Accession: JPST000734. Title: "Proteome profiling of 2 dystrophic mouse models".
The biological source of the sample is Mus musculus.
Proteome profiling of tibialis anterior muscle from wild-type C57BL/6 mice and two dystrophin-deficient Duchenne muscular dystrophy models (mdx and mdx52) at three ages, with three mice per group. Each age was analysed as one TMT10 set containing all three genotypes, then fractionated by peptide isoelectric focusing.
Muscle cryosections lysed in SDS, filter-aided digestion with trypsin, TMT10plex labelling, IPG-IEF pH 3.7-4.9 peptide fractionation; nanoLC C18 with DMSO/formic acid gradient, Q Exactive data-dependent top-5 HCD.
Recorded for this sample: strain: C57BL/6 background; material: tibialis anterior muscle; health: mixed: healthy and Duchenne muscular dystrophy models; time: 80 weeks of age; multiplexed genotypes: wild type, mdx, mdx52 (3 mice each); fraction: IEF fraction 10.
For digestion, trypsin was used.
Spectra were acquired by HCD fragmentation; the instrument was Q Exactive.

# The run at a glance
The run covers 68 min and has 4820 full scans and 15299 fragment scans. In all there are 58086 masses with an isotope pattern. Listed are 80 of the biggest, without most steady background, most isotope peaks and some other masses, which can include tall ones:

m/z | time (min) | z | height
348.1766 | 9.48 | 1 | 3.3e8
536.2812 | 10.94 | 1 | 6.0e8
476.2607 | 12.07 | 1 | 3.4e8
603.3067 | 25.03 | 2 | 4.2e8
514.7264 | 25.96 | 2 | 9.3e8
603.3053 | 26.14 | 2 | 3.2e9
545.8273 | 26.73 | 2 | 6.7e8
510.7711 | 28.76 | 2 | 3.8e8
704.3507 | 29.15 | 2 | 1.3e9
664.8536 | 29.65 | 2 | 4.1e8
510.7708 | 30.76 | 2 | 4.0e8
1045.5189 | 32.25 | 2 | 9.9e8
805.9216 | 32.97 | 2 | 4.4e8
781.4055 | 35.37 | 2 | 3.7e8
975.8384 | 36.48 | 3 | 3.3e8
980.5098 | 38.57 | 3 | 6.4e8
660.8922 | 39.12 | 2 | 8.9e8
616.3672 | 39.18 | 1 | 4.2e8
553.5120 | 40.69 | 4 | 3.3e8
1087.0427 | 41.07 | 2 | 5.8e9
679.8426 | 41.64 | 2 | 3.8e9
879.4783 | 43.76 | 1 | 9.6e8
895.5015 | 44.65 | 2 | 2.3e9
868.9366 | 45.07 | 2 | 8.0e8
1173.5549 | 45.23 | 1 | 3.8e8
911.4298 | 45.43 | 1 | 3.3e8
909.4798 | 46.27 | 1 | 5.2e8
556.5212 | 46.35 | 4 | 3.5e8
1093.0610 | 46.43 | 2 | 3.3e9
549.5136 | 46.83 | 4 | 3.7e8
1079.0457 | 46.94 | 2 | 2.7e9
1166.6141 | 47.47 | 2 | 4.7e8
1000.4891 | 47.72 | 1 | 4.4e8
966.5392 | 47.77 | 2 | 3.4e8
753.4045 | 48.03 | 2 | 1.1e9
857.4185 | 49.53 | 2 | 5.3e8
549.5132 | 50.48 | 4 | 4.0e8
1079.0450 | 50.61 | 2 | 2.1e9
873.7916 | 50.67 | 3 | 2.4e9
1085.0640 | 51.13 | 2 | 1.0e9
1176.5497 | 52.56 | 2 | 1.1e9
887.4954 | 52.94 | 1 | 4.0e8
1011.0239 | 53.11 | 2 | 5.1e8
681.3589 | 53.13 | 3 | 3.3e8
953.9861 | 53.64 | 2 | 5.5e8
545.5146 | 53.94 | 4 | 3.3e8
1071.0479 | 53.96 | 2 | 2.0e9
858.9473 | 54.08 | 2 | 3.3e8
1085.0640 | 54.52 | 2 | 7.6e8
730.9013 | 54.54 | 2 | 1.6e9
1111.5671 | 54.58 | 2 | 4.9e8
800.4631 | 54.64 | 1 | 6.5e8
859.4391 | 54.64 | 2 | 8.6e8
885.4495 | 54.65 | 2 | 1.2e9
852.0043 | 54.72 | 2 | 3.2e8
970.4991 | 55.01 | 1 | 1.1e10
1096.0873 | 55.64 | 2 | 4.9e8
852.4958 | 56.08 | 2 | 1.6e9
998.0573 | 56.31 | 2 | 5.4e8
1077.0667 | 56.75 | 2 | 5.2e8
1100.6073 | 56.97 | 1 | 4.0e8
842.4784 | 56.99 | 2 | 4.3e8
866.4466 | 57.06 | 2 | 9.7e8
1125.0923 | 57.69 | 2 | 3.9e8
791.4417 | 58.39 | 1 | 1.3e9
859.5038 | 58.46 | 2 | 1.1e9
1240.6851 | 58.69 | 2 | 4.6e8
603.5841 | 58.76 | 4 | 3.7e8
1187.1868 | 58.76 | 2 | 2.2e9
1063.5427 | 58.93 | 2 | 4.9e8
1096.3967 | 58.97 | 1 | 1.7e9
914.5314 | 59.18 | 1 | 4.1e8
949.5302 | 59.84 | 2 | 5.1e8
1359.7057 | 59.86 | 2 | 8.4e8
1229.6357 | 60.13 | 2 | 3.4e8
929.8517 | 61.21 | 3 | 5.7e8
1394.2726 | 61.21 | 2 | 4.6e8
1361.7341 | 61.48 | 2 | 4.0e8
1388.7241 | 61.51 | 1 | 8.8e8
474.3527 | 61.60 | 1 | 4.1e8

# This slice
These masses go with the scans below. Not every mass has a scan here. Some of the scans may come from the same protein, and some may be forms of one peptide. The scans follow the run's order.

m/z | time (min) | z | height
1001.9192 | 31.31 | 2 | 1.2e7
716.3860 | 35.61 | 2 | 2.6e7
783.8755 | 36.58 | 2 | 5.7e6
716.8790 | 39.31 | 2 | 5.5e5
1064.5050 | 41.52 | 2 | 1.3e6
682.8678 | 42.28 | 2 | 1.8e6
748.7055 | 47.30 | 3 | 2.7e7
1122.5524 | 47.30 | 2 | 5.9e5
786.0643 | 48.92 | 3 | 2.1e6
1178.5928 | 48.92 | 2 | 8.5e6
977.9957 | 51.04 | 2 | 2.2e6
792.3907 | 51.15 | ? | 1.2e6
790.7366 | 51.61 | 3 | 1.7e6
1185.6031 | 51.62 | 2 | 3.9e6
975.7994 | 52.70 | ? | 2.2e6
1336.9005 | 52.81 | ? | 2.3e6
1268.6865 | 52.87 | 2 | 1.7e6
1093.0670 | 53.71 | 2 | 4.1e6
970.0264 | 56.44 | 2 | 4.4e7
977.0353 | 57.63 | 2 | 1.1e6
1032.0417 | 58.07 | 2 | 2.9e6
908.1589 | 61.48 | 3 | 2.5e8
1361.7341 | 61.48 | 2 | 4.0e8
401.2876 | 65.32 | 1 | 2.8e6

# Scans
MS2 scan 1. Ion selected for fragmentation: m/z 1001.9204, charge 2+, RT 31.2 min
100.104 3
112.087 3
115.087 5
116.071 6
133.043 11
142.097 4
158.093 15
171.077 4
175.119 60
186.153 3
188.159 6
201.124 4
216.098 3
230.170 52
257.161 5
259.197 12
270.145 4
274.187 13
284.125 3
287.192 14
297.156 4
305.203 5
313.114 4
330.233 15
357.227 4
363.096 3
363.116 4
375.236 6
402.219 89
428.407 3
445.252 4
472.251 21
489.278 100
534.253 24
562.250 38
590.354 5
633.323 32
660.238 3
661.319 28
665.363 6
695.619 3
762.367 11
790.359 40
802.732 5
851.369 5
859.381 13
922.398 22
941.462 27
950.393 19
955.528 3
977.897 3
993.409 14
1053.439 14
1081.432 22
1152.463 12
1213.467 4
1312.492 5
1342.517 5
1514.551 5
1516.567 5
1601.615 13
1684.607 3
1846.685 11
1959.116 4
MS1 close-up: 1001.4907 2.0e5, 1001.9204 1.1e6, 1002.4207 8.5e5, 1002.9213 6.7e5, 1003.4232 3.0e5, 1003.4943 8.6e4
Fragment annotation: {"y1 +R": 175.119, "y2 +V": 274.187, "y3 +T": 375.236, "y4 +N": 489.278, "y7 +C[Carbamidomethyl]SD": 851.369, "y8 +A": 922.398, "y9 +M": 1053.439, "y10 +C[Carbamidomethyl]": 1213.467, "y11 +E": 1342.517, "y13 +C[Carbamidomethyl]V": 1601.615, "b1 +[TMT6plex]-G": 287.192, "b2 +D": 402.219, "b3 +C[Carbamidomethyl]": 562.250, "b4 +V": 661.319, "b5 +E": 790.359, "b6 +C[Carbamidomethyl]": 950.393, "b7 +M": 1081.432, "b8 +A": 1152.463, "b9 +C[Carbamidomethyl]": 1312.492, "b11 +SD": 1514.551, "y1-NH3": 158.093, "y2-NH3": 257.161, "y3-H2O": 357.227, "y4-NH3": 472.251, "a1": 259.197, "a3": 534.253, "a4": 633.323, "a5": 762.367, "p-NH3++": 993.409, "internal TV": 201.124, "internal NT": 216.098, "internal C[Carbamidomethyl]SD": 363.096, "internal C[Carbamidomethyl]MA": 363.116, "R-NH3 immonium": 112.087, "C(cam) immonium": 133.043, "intact tag": 230.170}
Match: [TMT6plex]-GDC[Carbamidomethyl]VEC[Carbamidomethyl]MAC[Carbamidomethyl]SDNTVR
ID confidence: near certain
Protein: Mannose-6-phosphate isomerase (Mpi, Q924M7)

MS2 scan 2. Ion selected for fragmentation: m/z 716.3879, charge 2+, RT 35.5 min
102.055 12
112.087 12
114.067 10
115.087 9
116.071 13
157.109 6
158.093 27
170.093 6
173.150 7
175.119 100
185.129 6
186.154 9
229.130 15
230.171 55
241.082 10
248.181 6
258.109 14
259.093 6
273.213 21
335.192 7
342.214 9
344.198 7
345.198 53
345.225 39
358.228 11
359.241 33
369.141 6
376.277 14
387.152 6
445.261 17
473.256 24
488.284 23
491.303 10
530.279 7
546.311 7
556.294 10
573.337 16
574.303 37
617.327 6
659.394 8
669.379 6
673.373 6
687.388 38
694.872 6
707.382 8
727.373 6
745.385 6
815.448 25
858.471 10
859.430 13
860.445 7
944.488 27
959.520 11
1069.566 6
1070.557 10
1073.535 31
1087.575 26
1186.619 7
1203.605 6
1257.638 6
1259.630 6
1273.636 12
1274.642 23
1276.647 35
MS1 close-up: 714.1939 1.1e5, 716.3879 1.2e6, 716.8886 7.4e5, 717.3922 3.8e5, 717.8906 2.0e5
Fragment annotation: {"y1 +R": 175.119, "y3 +LA": 359.241, "y4 +E": 488.284, "y5 +E": 617.327, "y6 +Q": 745.385, "y7 +L": 858.471, "y8 +T": 959.520, "y9 +Q": 1087.575, "b1 +[TMT6plex]-D": 345.198, "b2 +Q": 473.256, "b3 +T": 574.303, "b4 +L": 687.388, "b5 +Q": 815.448, "b6 +E": 944.488, "b7 +E": 1073.535, "b8 +L": 1186.619, "y1-H2O": 157.109, "y1-NH3": 158.093, "y2-NH3": 229.130, "y3-NH3": 342.214, "y6-H2O": 727.373, "y9-H2O": 1069.566, "y9-NH3": 1070.557, "b3-H2O": 556.294, "b4-H2O": 669.379, "a2": 445.261, "a3": 546.311, "a4": 659.394, "p-H2O++": 707.382, "internal LA": 185.129, "internal EE-H2O": 241.082, "internal QE": 258.109, "internal EE": 259.093, "internal QEE-H2O": 369.141, "internal QEE": 387.152, "E immonium": 102.055, "R-NH3 immonium": 112.087, "intact tag": 230.171}
Match: [TMT6plex]-DQTLQEELAR
ID confidence: near certain
Protein: Alpha-actinin-3 (Actn3, O88990)

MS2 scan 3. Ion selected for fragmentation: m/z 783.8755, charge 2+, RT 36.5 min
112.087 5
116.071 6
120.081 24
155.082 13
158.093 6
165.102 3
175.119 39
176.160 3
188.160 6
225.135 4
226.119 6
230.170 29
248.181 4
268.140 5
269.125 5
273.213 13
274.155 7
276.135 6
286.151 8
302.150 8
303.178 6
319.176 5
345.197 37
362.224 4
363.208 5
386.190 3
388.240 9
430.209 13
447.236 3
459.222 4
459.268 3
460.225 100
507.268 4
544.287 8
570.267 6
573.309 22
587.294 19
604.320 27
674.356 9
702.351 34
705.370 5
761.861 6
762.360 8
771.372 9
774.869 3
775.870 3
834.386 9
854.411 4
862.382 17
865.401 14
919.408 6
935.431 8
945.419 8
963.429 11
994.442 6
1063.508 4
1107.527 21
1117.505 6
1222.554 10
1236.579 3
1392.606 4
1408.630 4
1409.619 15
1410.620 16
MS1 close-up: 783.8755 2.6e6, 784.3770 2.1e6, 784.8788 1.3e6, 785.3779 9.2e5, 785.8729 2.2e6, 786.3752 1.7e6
Fragment annotation: {"y1 +R": 175.119, "y2 +Q": 303.178, "y4 +GF": 507.268, "y5 +P": 604.320, "y6 +T": 705.370, "y7 +C[Carbamidomethyl]": 865.401, "y8 +E": 994.442, "y9 +L": 1107.527, "y10 +D": 1222.554, "b1 +[TMT6plex]-D": 345.197, "b2 +D": 460.225, "b3 +L": 573.309, "b4 +E": 702.351, "b5 +C[Carbamidomethyl]": 862.382, "b6 +T": 963.429, "b8 +PG": 1117.505, "y1-NH3": 158.093, "y2-NH3": 286.151, "y5-NH3": 587.294, "b6-H2O": 945.419, "a4": 674.356, "a5": 834.386, "a6": 935.431, "p-H2O++": 774.869, "internal PG": 155.082, "internal FQ": 276.135, "internal PGF": 302.150, "internal PGFQ": 430.209, "R-NH3 immonium": 112.087, "F immonium": 120.081, "intact tag": 230.170}
Match: [TMT6plex]-DDLEC[Carbamidomethyl]TPGFQR
ID confidence: near certain
Protein: Cadherin-13 (Cdh13, Q9WTR5)

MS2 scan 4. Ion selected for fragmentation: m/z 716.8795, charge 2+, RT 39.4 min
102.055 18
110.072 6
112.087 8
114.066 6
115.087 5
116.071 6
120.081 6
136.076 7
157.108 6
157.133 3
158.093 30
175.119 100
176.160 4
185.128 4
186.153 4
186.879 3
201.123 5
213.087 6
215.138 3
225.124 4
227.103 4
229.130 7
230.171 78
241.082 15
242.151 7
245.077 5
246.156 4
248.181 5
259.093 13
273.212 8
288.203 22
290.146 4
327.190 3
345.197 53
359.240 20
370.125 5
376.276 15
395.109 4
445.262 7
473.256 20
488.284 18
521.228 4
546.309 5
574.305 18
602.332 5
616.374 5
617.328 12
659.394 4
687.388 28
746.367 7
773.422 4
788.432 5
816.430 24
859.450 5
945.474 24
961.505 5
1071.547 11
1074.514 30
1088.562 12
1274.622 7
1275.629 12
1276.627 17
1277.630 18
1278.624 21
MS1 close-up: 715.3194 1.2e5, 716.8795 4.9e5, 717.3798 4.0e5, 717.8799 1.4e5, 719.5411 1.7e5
Against scan 2, the neutral mass is about 0.98 Da heavier. Recurring here: that scan's b1, b2, b3, b4, y1, y3, y4 and y5. Moved by the same mass: scan 2's b5 to 816.430, b6 to 945.474, b7 to 1074.514, y6 to 746.367, y7 to 859.450.
Fragment annotation: {"y1 +R": 175.119, "y2 +A": 246.156, "y3 +L": 359.240, "y4 +E": 488.284, "y5 +E": 617.328, "y6 +Q[Deamidated]": 746.367, "y7 +L": 859.450, "y9 +QT": 1088.562, "b1 +[TMT6plex]-D": 345.197, "b2 +Q": 473.256, "b3 +T": 574.305, "b4 +L": 687.388, "b5 +Q[Deamidated]": 816.430, "b6 +E": 945.474, "b7 +E": 1074.514, "y1-H2O": 157.108, "y1-NH3": 158.093, "y2-NH3": 229.130, "a2": 445.262, "a3": 546.309, "a4": 659.394, "a5": 788.432, "internal LA-CO": 157.133, "internal LA": 185.128, "internal TL": 215.138, "internal Q[Deamidated]E-H2O": 241.082, "internal Q[Deamidated]E": 259.093, "E immonium": 102.055, "R-NH3 immonium": 112.087, "intact tag": 230.171}
Match: [TMT6plex]-DQTLQ[Deamidated]EELAR
ID confidence: near certain
Protein: Alpha-actinin-3 (Actn3, O88990)

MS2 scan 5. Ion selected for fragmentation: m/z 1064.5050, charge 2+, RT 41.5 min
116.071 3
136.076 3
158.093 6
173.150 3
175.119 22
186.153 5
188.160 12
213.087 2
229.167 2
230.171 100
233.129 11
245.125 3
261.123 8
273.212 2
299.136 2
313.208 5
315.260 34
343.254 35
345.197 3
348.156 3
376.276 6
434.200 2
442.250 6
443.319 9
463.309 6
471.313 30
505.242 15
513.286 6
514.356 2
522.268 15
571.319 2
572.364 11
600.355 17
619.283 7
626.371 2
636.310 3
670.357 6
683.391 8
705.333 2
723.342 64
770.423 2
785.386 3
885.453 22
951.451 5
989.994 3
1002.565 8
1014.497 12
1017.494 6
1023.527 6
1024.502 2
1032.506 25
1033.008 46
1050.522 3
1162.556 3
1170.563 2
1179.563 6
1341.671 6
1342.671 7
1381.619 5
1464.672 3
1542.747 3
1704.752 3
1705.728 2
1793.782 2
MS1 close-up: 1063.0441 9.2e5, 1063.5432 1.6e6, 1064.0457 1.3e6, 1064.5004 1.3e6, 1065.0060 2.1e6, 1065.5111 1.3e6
Fragment annotation: {"y1 +R": 175.119, "y4 +PYS": 522.268, "y5 +N": 636.310, "y6 +S": 723.342, "y8 +LD": 951.451, "y9 +V": 1050.522, "y10 +E": 1179.563, "y12 +SD": 1381.619, "b1 +[TMT6plex]-I": 343.254, "b2 +Q": 471.313, "b3 +E": 600.355, "y1-NH3": 158.093, "y2-NH3": 245.125, "y4-NH3": 505.242, "y5-NH3": 619.283, "y6-H2O": 705.333, "y9-H2O": 1032.506, "b4-CH4SO": 683.391, "b5-CH4SO": 770.423, "b6-CH4SO": 885.453, "b7-CH4SO": 1014.497, "b10-CH4SO": 1341.671, "b12-CH4SO": 1542.747, "a1": 315.260, "a2": 443.319, "a3": 572.364, "internal PY-CO": 233.129, "internal PY": 261.123, "internal SNP": 299.136, "internal PYS": 348.156, "Y immonium": 136.076, "intact tag": 230.171, "b10-CH4SO 13C": 1342.671}
Match: [TMT6plex]-IQEM[Oxidation]SDEVLDSNPYSR
ID confidence: near certain
Protein: Ubiquitin-like modifier-activating enzyme 5 (Uba5, Q8VE47)

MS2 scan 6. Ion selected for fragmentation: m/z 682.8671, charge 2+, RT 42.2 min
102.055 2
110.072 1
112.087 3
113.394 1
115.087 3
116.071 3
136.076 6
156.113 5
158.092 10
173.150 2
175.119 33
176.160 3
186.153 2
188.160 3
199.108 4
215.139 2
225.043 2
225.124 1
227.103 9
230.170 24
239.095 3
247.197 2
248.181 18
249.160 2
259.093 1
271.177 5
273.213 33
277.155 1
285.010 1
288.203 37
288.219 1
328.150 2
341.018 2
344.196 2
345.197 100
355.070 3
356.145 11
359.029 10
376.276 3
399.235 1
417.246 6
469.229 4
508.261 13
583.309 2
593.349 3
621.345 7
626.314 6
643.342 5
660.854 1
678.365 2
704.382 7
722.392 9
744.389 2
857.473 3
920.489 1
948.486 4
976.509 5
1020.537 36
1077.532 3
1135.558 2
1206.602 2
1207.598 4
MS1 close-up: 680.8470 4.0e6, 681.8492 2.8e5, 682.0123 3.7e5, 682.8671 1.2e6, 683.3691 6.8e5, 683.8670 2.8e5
Fragment annotation: {"y1 +R": 175.119, "y2 +L": 288.203, "y3 +E": 417.246, "y5 +PE": 643.342, "y6 +T": 744.389, "y7 +I": 857.473, "y8 +Y": 1020.537, "b1 +[TMT6plex]-N[Deamidated]": 345.197, "b2 +Y": 508.261, "b3 +I": 621.345, "b4 +T": 722.392, "b6 +PE": 948.486, "b7 +E": 1077.532, "y1-NH3": 158.092, "y2-NH3": 271.177, "y3-H2O": 399.235, "y5-NH3": 626.314, "b4-H2O": 704.382, "a3": 593.349, "a6": 920.489, "internal TP": 199.108, "internal IT": 215.139, "internal PE": 227.103, "internal YI-CO": 249.160, "internal EE": 259.093, "internal YI": 277.155, "internal TPE": 328.150, "internal PEE": 356.145, "internal PEEL": 469.229, "E immonium": 102.055, "R-NH3 immonium": 112.087, "Y immonium": 136.076, "intact tag": 230.170}
Match: [TMT6plex]-N[Deamidated]YITPEELR
ID confidence: near certain
Protein: Alpha-actinin-3 (Actn3, O88990)

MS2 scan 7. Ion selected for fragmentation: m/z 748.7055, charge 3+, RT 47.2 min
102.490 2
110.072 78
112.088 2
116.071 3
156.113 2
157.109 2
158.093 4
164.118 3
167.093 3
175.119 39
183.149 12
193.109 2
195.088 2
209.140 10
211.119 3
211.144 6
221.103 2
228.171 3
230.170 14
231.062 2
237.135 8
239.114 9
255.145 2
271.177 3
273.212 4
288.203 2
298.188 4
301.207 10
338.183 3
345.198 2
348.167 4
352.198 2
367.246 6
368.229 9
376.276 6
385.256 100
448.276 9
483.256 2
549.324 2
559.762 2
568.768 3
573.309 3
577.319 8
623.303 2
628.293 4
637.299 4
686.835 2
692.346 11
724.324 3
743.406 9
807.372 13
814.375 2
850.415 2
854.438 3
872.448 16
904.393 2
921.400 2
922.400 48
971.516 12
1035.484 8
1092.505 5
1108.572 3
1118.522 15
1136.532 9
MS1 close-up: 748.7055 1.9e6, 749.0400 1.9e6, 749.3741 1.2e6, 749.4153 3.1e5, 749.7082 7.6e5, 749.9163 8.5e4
Fragment annotation: {"y1 +R": 175.119, "y2 +I": 288.203, "y3 +P": 385.256, "y7": 743.406, "y8 +E": 872.448, "y9 +V": 971.516, "y10 +H": 1108.572, "b1 +[TMT6plex]-A": 301.207, "b2 +F": 448.276, "b3 +E": 577.319, "b4 +D": 692.346, "b5 +D": 807.372, "b6 +D": 922.400, "b7 +I": 1035.484, "b8 +T": 1136.532, "b9++ +H": 637.299, "b10++ +V": 686.835, "y1-H2O": 157.109, "y1-NH3": 158.093, "y2-NH3": 271.177, "y3-H2O": 367.246, "y3-NH3": 368.229, "y4-NH3": 483.256, "y8-H2O": 854.438, "b6-H2O": 904.393, "b8-H2O": 1118.522, "b9-H2O++": 628.293, "b13-H2O++": 814.375, "a1": 273.212, "a3": 549.324, "internal PI-CO": 183.149, "internal HV-CO": 209.140, "internal TH-CO": 211.119, "internal PI": 211.144, "internal TH-H2O": 221.103, "internal DD": 231.062, "internal HV": 237.135, "internal TH": 239.114, "internal THV": 338.183, "internal ITH": 352.198, "H immonium": 110.072, "R-NH3 immonium": 112.088, "intact tag": 230.170}
Match: [TMT6plex]-AFEDDDITHVEGSVDPIR
ID confidence: near certain
Protein: Obg-like ATPase 1 (Ola1, Q9CZ30)

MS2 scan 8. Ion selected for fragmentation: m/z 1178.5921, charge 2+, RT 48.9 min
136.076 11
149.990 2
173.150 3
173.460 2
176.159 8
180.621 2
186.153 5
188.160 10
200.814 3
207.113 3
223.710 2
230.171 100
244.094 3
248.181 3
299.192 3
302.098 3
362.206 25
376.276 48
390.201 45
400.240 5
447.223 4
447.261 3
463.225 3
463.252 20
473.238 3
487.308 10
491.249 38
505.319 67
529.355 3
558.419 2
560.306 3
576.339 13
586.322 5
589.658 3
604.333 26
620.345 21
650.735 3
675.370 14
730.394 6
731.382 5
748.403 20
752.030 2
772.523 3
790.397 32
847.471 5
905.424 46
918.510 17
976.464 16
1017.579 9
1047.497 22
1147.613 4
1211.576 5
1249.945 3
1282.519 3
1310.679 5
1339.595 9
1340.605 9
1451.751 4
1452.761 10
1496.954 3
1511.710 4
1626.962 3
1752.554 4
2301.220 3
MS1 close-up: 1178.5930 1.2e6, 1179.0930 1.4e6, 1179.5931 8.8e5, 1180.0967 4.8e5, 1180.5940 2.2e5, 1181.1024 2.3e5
Fragment annotation: {"y1 +K[TMT6plex]": 376.276, "y2 +E": 505.319, "y3 +D": 620.345, "y4 +Q": 748.403, "y5 +V": 847.471, "y6 +A": 918.510, "y7 +V": 1017.579, "y11": 1451.751, "b1 +[TMT6plex]-C[Carbamidomethyl]": 390.201, "b2 +T": 491.249, "b3 +L": 604.333, "b4 +A": 675.370, "b5 +D": 790.397, "b6 +D": 905.424, "b7 +A": 976.464, "b8 +A": 1047.497, "b10 +YE": 1339.595, "y2-H2O": 487.308, "y4-H2O": 730.394, "y4-NH3": 731.382, "b2-H2O": 473.238, "b3-H2O": 586.322, "a1": 362.206, "a2": 463.252, "a3": 576.339, "internal QD": 244.094, "internal ADD": 302.098, "Y immonium": 136.076, "intact tag": 230.171, "b10 13C": 1340.605}
Match: [TMT6plex]-C[Carbamidomethyl]TLADDAAYEVAVQDEK[TMT6plex]
ID confidence: near certain
Protein: Myosin-binding protein C, fast-type (Mybpc2, Q5XKE0)

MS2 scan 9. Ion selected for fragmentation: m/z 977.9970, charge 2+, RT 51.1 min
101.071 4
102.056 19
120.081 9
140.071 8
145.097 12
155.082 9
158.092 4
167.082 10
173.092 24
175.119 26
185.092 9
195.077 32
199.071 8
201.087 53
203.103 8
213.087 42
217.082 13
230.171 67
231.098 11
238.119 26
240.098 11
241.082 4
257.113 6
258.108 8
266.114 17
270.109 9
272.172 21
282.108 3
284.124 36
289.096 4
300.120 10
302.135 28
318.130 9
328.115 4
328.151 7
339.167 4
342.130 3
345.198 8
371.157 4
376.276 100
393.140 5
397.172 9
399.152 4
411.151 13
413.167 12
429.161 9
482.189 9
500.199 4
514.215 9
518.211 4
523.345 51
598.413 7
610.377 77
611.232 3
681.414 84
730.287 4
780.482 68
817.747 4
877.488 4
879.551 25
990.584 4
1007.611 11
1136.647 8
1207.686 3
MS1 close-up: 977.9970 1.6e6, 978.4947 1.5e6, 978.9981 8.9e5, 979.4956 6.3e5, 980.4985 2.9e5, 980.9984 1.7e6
Fragment annotation: {"y1 +K[TMT6plex]": 376.276, "y2 +F": 523.345, "y3 +S": 610.377, "y4 +A": 681.414, "y5 +V": 780.482, "y6 +V": 879.551, "y7 +Q": 1007.611, "y8 +E": 1136.647, "y9 +A": 1207.686, "b2 +ET": 231.098, "b3 +A": 302.135, "y7-NH3": 990.584, "b2-H2O": 213.087, "b3-H2O": 284.124, "b4-H2O": 413.167, "b5-H2O": 514.215, "b7-H2O": 730.287, "a1": 102.056, "a2": 203.103, "internal TA-CO": 145.097, "internal TA-H2O": 155.082, "internal TA": 173.092, "internal TD-H2O": 199.071, "internal AE": 201.087, "internal TD": 217.082, "internal EQ-H2O": 240.098, "internal EQ": 258.108, "internal TDT-H2O": 300.120, "internal TDT": 318.130, "Q immonium": 101.071, "F immonium": 120.081, "intact tag": 230.171}
Match: ETAETDTAEQVVASFK[TMT6plex]
ID confidence: near certain
Protein: Alpha-actinin-3 (Actn3, O88990)

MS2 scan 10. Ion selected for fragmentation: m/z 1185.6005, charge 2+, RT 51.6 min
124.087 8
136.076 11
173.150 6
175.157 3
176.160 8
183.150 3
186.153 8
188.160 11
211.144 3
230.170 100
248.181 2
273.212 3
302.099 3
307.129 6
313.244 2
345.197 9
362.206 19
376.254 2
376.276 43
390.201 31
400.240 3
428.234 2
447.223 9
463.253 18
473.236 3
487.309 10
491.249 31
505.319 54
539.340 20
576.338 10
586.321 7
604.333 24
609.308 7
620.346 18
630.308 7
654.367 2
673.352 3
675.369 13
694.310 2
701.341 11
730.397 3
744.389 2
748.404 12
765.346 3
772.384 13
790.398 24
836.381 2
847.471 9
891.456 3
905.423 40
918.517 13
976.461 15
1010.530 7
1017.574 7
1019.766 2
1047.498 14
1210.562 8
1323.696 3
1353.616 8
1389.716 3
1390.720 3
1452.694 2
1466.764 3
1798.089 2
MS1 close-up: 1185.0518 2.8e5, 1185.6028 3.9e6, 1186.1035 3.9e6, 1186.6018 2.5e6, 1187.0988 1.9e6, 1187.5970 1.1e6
Compared with scan 8, the neutral mass is about 14.02 Da heavier. Shared peaks include scan 8's b8, y1, y2, y3, y4, y5, y6 and y7. Moved by the same mass: scan 8's b10 to 1353.616.
Fragment annotation: {"y1 +K[TMT6plex]": 376.276, "y2 +E": 505.319, "y3 +D": 620.346, "y4 +Q": 748.404, "y5 +V": 847.471, "y6 +A": 918.517, "y7 +V": 1017.574, "y9 +YE[Methyl]": 1323.696, "b1 +[TMT6plex]-C[Carbamidomethyl]": 390.201, "b2 +T": 491.249, "b3 +L": 604.333, "b4 +A": 675.369, "b5 +D": 790.398, "b6 +D": 905.423, "b7 +A": 976.461, "b8 +A": 1047.498, "b9 +Y": 1210.562, "b10 +E[Methyl]": 1353.616, "b11 +V": 1452.694, "y2-H2O": 487.309, "y4-H2O": 730.397, "b2-H2O": 473.236, "b3-H2O": 586.321, "b5-H2O": 772.384, "a1": 362.206, "a2": 463.253, "a3": 576.338, "internal ADD": 302.099, "internal YE[Methyl]": 307.129, "Y immonium": 136.076, "intact tag": 230.170}
Match: [TMT6plex]-C[Carbamidomethyl]TLADDAAYE[Methyl]VAVQDEK[TMT6plex]
ID confidence: very likely
Protein: Myosin-binding protein C, fast-type (Mybpc2, Q5XKE0)

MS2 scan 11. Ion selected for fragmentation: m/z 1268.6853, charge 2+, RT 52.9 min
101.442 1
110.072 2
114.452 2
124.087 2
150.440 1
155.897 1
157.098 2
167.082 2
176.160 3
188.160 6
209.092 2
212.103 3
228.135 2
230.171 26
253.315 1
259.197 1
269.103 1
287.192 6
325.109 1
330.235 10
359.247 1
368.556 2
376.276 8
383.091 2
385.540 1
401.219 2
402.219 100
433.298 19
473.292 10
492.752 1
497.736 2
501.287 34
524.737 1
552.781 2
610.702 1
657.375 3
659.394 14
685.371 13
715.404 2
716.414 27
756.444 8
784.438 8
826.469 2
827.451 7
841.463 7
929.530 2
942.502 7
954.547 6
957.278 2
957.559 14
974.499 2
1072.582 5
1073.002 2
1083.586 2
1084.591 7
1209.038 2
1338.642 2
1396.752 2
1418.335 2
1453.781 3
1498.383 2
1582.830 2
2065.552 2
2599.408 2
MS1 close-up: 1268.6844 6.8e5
Fragment annotation: {"y1 +K[TMT6plex]": 376.276, "y2 +G": 433.298, "y4 +PE": 659.394, "y5 +G": 716.414, "y7 +LQ": 957.559, "y8 +D": 1072.582, "y11 +PNI": 1396.752, "y12 +G": 1453.781, "y13 +E": 1582.830, "b1 +[TMT6plex]-G": 287.192, "b2 +D": 402.219, "b3 +V": 501.287, "b5 +PS": 685.371, "b6 +V": 784.438, "b7 +G": 841.463, "b8 +L": 954.547, "b9 +E": 1083.586, "y1-NH3": 359.247, "y6-H2O": 826.469, "y6-NH3": 827.451, "a1": 259.197, "a3": 473.292, "a5": 657.375, "a6": 756.444, "internal VG": 157.098, "internal PN": 212.103, "internal NI": 228.135, "intact tag": 230.171}
Match: [TMT6plex]-GDVPSVGLEGPNIDLQGPEGK[TMT6plex]
ID confidence: near certain
Protein: AHNAK nucleoprotein (Ahnak, E9Q616)

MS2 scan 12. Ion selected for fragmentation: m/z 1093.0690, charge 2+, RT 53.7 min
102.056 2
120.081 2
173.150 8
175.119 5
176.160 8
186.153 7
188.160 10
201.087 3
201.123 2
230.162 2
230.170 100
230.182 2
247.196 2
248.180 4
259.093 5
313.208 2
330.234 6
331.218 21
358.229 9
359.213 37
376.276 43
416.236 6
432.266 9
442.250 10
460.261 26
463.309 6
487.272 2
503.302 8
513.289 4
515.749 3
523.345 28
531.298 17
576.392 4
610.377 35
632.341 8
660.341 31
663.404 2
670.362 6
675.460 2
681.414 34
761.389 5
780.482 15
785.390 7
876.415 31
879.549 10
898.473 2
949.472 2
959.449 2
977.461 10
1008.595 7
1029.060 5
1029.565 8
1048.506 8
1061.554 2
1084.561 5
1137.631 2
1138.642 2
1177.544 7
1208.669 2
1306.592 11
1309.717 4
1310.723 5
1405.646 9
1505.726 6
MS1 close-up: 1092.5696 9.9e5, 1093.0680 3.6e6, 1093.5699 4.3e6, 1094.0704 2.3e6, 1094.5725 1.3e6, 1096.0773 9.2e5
Against scan 9, this peptide measures about 230.14 Da heavier. Shared peaks include that scan's y1, y2, y3, y4, y5 and y6.
Fragment annotation: {"y1 +K[TMT6plex]": 376.276, "y2 +F": 523.345, "y3 +S": 610.377, "y4 +A": 681.414, "y5 +V": 780.482, "y6 +V": 879.549, "y7 +Q[Deamidated]": 1008.595, "y8 +E": 1137.631, "y9 +A": 1208.669, "y10 +T": 1309.717, "b1 +[TMT6plex]-E": 359.213, "b2 +T": 460.261, "b3 +A": 531.298, "b4 +E": 660.341, "b5 +T": 761.389, "b6 +D": 876.415, "b7 +T": 977.461, "b8 +A": 1048.506, "b9 +E": 1177.544, "b10 +Q[Deamidated]": 1306.592, "b11 +V": 1405.646, "y4-H2O": 663.404, "b2-H2O": 442.250, "b3-H2O": 513.289, "b7-H2O": 959.449, "a1": 331.218, "a2": 432.266, "a3": 503.302, "a4": 632.341, "a7": 949.472, "p-NH3++": 1084.561, "internal AE": 201.087, "internal EQ[Deamidated]": 259.093, "E immonium": 102.056, "F immonium": 120.081, "intact tag": 230.170, "y8 13C": 1138.642, "y10 13C": 1310.723}
Match: [TMT6plex]-ETAETDTAEQ[Deamidated]VVASFK[TMT6plex]
ID confidence: near certain
Protein: Alpha-actinin-3 (Actn3, O88990)

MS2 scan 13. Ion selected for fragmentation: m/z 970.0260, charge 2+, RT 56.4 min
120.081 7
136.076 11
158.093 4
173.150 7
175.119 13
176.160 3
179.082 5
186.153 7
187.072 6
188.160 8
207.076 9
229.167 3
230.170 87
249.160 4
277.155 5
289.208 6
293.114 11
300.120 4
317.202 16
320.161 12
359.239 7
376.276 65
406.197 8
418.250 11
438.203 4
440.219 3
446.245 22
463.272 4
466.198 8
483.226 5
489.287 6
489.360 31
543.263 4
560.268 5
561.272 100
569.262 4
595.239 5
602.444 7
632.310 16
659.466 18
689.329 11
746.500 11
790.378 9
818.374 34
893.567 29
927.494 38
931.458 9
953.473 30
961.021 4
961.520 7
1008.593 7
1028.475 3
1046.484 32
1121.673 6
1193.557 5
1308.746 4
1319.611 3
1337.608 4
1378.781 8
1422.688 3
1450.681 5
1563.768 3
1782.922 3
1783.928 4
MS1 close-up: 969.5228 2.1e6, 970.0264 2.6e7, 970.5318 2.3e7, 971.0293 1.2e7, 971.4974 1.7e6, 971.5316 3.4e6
Fragment annotation: {"y1 +K[TMT6plex]": 376.276, "y2 +L": 489.360, "y3 +L": 602.444, "y4 +G": 659.466, "y5 +S": 746.500, "y6 +F": 893.567, "y7 +D": 1008.593, "y8 +L": 1121.673, "y11 +AGE": 1378.781, "b1 +[TMT6plex]-S": 317.202, "b2 +E": 446.245, "b3 +D": 561.272, "b4 +A": 632.310, "b5 +G": 689.329, "b6 +E": 818.374, "b7 +L": 931.458, "b8 +D": 1046.484, "b9 +F": 1193.557, "b11 +SG": 1337.608, "b12 +L": 1450.681, "b13 +L": 1563.768, "b3-H2O": 543.263, "b8-H2O": 1028.475, "a1": 289.208, "a2": 418.250, "a6": 790.378, "a12": 1422.688, "p-H2O++": 961.021, "p-NH3++": 961.520, "internal DA": 187.072, "F immonium": 120.081, "intact tag": 230.170}
Match: [TMT6plex]-SEDAGELDFSGLLK[TMT6plex]
ID confidence: near certain
Protein: Myosin-binding protein C, fast-type (Mybpc2, Q5XKE0)

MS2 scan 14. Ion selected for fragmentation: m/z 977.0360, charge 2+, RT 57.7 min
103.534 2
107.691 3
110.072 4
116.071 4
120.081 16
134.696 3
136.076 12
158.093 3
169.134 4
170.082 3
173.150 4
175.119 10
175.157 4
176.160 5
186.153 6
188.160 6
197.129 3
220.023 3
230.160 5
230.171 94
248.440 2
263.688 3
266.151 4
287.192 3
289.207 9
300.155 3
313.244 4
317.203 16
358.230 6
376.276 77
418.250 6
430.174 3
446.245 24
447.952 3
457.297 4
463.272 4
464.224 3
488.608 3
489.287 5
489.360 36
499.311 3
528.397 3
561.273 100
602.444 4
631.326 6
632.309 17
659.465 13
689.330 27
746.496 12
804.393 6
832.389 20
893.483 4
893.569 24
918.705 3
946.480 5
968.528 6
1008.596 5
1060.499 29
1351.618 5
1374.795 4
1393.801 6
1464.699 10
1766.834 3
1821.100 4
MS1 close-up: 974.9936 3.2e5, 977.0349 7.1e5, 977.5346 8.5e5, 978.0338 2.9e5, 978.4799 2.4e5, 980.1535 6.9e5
Against scan 13, the neutral mass is about 14.02 Da heavier. Shared peaks include scan 13's b5, y1, y2, y3, y4, y5, y6 and y7. Shifted by that mass: that scan's b6 to 832.389, b8 to 1060.499, b11 to 1351.618, b12 to 1464.699.
Fragment annotation: {"y1 +K[TMT6plex]": 376.276, "y2 +L": 489.360, "y3 +L": 602.444, "y4 +G": 659.465, "y5 +S": 746.496, "y6 +F": 893.569, "y7 +D": 1008.596, "b1 +[TMT6plex]-S": 317.203, "b2 +E": 446.245, "b3 +D": 561.273, "b4 +A": 632.309, "b5 +G": 689.330, "b6 +E[Methyl]": 832.389, "b8 +LD": 1060.499, "b11 +FSG": 1351.618, "b12 +L": 1464.699, "y11-H2O": 1374.795, "a1": 289.207, "a2": 418.250, "a6": 804.393, "p-NH3++": 968.528, "F immonium": 120.081, "intact tag": 230.171}
Match: [TMT6plex]-SEDAGE[Methyl]LDFSGLLK[TMT6plex]
ID confidence: very likely
Protein: Myosin-binding protein C, fast-type (Mybpc2, Q5XKE0)

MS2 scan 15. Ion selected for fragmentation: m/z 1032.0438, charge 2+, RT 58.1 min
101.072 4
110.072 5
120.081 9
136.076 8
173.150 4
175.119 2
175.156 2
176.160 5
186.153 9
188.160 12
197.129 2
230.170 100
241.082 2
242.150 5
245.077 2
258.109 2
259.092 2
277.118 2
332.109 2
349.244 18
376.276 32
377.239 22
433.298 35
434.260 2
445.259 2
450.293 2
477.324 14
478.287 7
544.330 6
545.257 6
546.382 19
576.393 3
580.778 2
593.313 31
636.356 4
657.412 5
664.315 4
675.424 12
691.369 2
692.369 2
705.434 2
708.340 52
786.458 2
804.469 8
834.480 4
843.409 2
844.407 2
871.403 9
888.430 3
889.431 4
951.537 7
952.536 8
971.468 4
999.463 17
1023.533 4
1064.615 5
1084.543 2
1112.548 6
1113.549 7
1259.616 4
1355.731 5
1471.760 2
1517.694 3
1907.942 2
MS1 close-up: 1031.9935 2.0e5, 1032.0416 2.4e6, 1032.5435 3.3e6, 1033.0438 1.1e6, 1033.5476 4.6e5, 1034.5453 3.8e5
Fragment annotation: {"y1 +K[TMT6plex]": 376.276, "y2 +G": 433.298, "y3 +L": 546.382, "y4 +E": 675.424, "y5 +E": 804.469, "y6 +F": 951.537, "y7 +L": 1064.615, "y9 +YQ": 1355.731, "b1 +[TMT6plex]-F": 377.239, "b2 +T": 478.287, "b3 +D": 593.313, "b4 +D": 708.340, "b5 +Y": 871.403, "b6 +Q": 999.463, "b7 +L": 1112.548, "b8 +F": 1259.616, "b10 +EE": 1517.694, "y4-H2O": 657.412, "y5-H2O": 786.458, "a1": 349.244, "a2": 450.293, "a5": 843.409, "a6": 971.468, "p-NH3++": 1023.533, "internal EE-H2O": 241.082, "internal QL": 242.150, "internal EE": 259.092, "internal FE": 277.118, "internal TDD": 332.109, "Q immonium": 101.072, "F immonium": 120.081, "Y immonium": 136.076, "intact tag": 230.170, "y6 13C": 952.536, "b7 13C": 1113.549}
Match: [TMT6plex]-FTDDYQLFEELGK[TMT6plex]
ID confidence: near certain
Protein: Calcium/calmodulin-dependent protein kinase type II subunit gamma (Camk2g, Q923T9)

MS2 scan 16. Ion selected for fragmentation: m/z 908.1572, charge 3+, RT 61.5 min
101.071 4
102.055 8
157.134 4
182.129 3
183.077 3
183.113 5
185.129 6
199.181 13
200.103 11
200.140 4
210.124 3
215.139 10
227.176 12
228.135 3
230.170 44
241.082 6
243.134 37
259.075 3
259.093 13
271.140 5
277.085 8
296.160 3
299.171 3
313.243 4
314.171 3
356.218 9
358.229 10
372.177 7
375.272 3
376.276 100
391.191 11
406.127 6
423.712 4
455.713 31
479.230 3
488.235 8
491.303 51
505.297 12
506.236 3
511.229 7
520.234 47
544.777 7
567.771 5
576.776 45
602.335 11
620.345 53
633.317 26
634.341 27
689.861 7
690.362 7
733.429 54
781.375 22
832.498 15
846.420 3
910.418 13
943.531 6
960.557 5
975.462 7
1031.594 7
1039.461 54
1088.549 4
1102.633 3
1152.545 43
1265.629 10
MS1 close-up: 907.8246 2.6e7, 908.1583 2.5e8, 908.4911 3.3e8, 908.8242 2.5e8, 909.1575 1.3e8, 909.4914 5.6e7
Fragment annotation: {"y1 +K[TMT6plex]": 376.276, "y2 +D": 491.303, "y3 +E": 620.345, "y4 +L": 733.429, "y5 +V": 832.498, "y6 +Q": 960.557, "y7 +A": 1031.594, "y8 +A": 1102.633, "b1 +[TMT6plex]-Q": 358.229, "b2 +F": 505.297, "b3 +E": 634.341, "b4 +M[Oxidation]": 781.375, "b5 +E": 910.418, "b6 +E": 1039.461, "b7 +L": 1152.545, "b8 +I": 1265.629, "y3-H2O": 602.335, "y6-NH3": 943.531, "b5-CH4SO": 846.420, "b6-CH4SO": 975.462, "b7-CH4SO": 1088.549, "internal LA-CO": 157.134, "internal LA": 185.129, "internal LI-CO": 199.181, "internal AQ": 200.103, "internal QV-CO": 200.140, "internal EL-CO": 215.139, "internal LI": 227.176, "internal QV": 228.135, "internal EE-H2O": 241.082, "internal EL": 243.134, "internal EM[Oxidation]-H2O": 259.075, "internal EE": 259.093, "internal AAQ": 271.140, "internal EM[Oxidation]": 277.085, "internal ELA-H2O": 296.160, "internal AQV": 299.171, "internal ELA": 314.171, "internal ELI": 356.218, "internal EEL": 372.177, "internal EM[Oxidation]E": 406.127, "Q immonium": 101.071, "E immonium": 102.055, "intact tag": 230.170}
Match: [TMT6plex]-QFEM[Oxidation]EELILELAAQVLEDK[TMT6plex]
ID confidence: near certain
Protein: Calsequestrin-1 (Casq1, O09165)

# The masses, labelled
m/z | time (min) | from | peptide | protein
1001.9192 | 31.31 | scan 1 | [TMT6plex]-GDC[Carbamidomethyl]VEC[Carbamidomethyl]MAC[Carbamidomethyl]SDNTVR | Mpi
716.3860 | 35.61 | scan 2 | [TMT6plex]-DQTLQEELAR | Actn3
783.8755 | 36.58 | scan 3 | [TMT6plex]-DDLEC[Carbamidomethyl]TPGFQR | Cdh13
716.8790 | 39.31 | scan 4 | [TMT6plex]-DQTLQ[Deamidated]EELAR | Actn3
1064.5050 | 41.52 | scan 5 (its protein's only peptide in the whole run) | [TMT6plex]-IQEM[Oxidation]SDEVLDSNPYSR | Uba5 (rests on one peptide)
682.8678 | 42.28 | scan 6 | [TMT6plex]-N[Deamidated]YITPEELR | Actn3
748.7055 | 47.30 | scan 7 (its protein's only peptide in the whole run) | [TMT6plex]-AFEDDDITHVEGSVDPIR | Ola1 (rests on one peptide)
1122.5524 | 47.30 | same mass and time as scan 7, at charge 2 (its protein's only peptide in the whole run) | [TMT6plex]-AFEDDDITHVEGSVDPIR | Ola1 (rests on one peptide)
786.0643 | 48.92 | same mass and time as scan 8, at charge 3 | [TMT6plex]-C[Carbamidomethyl]TLADDAAYEVAVQDEK[TMT6plex] | Mybpc2
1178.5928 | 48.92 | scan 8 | [TMT6plex]-C[Carbamidomethyl]TLADDAAYEVAVQDEK[TMT6plex] | Mybpc2
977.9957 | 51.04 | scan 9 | ETAETDTAEQVVASFK[TMT6plex] | Actn3
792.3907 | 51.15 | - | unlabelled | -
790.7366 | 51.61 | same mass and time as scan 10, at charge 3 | [TMT6plex]-C[Carbamidomethyl]TLADDAAYE[Methyl]VAVQDEK[TMT6plex] | Mybpc2
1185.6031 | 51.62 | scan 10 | [TMT6plex]-C[Carbamidomethyl]TLADDAAYE[Methyl]VAVQDEK[TMT6plex] | Mybpc2
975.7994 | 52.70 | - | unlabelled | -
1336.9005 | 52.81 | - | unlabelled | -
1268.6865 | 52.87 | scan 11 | [TMT6plex]-GDVPSVGLEGPNIDLQGPEGK[TMT6plex] | Ahnak
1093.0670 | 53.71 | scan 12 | [TMT6plex]-ETAETDTAEQ[Deamidated]VVASFK[TMT6plex] | Actn3
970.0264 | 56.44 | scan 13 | [TMT6plex]-SEDAGELDFSGLLK[TMT6plex] | Mybpc2
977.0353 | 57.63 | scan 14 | [TMT6plex]-SEDAGE[Methyl]LDFSGLLK[TMT6plex] | Mybpc2
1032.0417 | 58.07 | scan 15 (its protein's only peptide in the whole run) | [TMT6plex]-FTDDYQLFEELGK[TMT6plex] | Camk2g (rests on one peptide)
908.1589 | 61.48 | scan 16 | [TMT6plex]-QFEM[Oxidation]EELILELAAQVLEDK[TMT6plex] | Casq1
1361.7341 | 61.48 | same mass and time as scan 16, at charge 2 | [TMT6plex]-QFEM[Oxidation]EELILELAAQVLEDK[TMT6plex] | Casq1
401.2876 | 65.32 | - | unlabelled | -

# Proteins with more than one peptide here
- Scans 2, 4, 6, 9 and 12: 3 peptides of Alpha-actinin-3 (Actn3, O88990). These scans cover residues 628-637, 827-842 and 849-857 of its 900 residues.
- Scans 8, 10, 13 and 14: 2 peptides of Myosin-binding protein C, fast-type (Mybpc2, Q5XKE0). These scans cover residues 172-185 and 313-329 of its 1136 residues.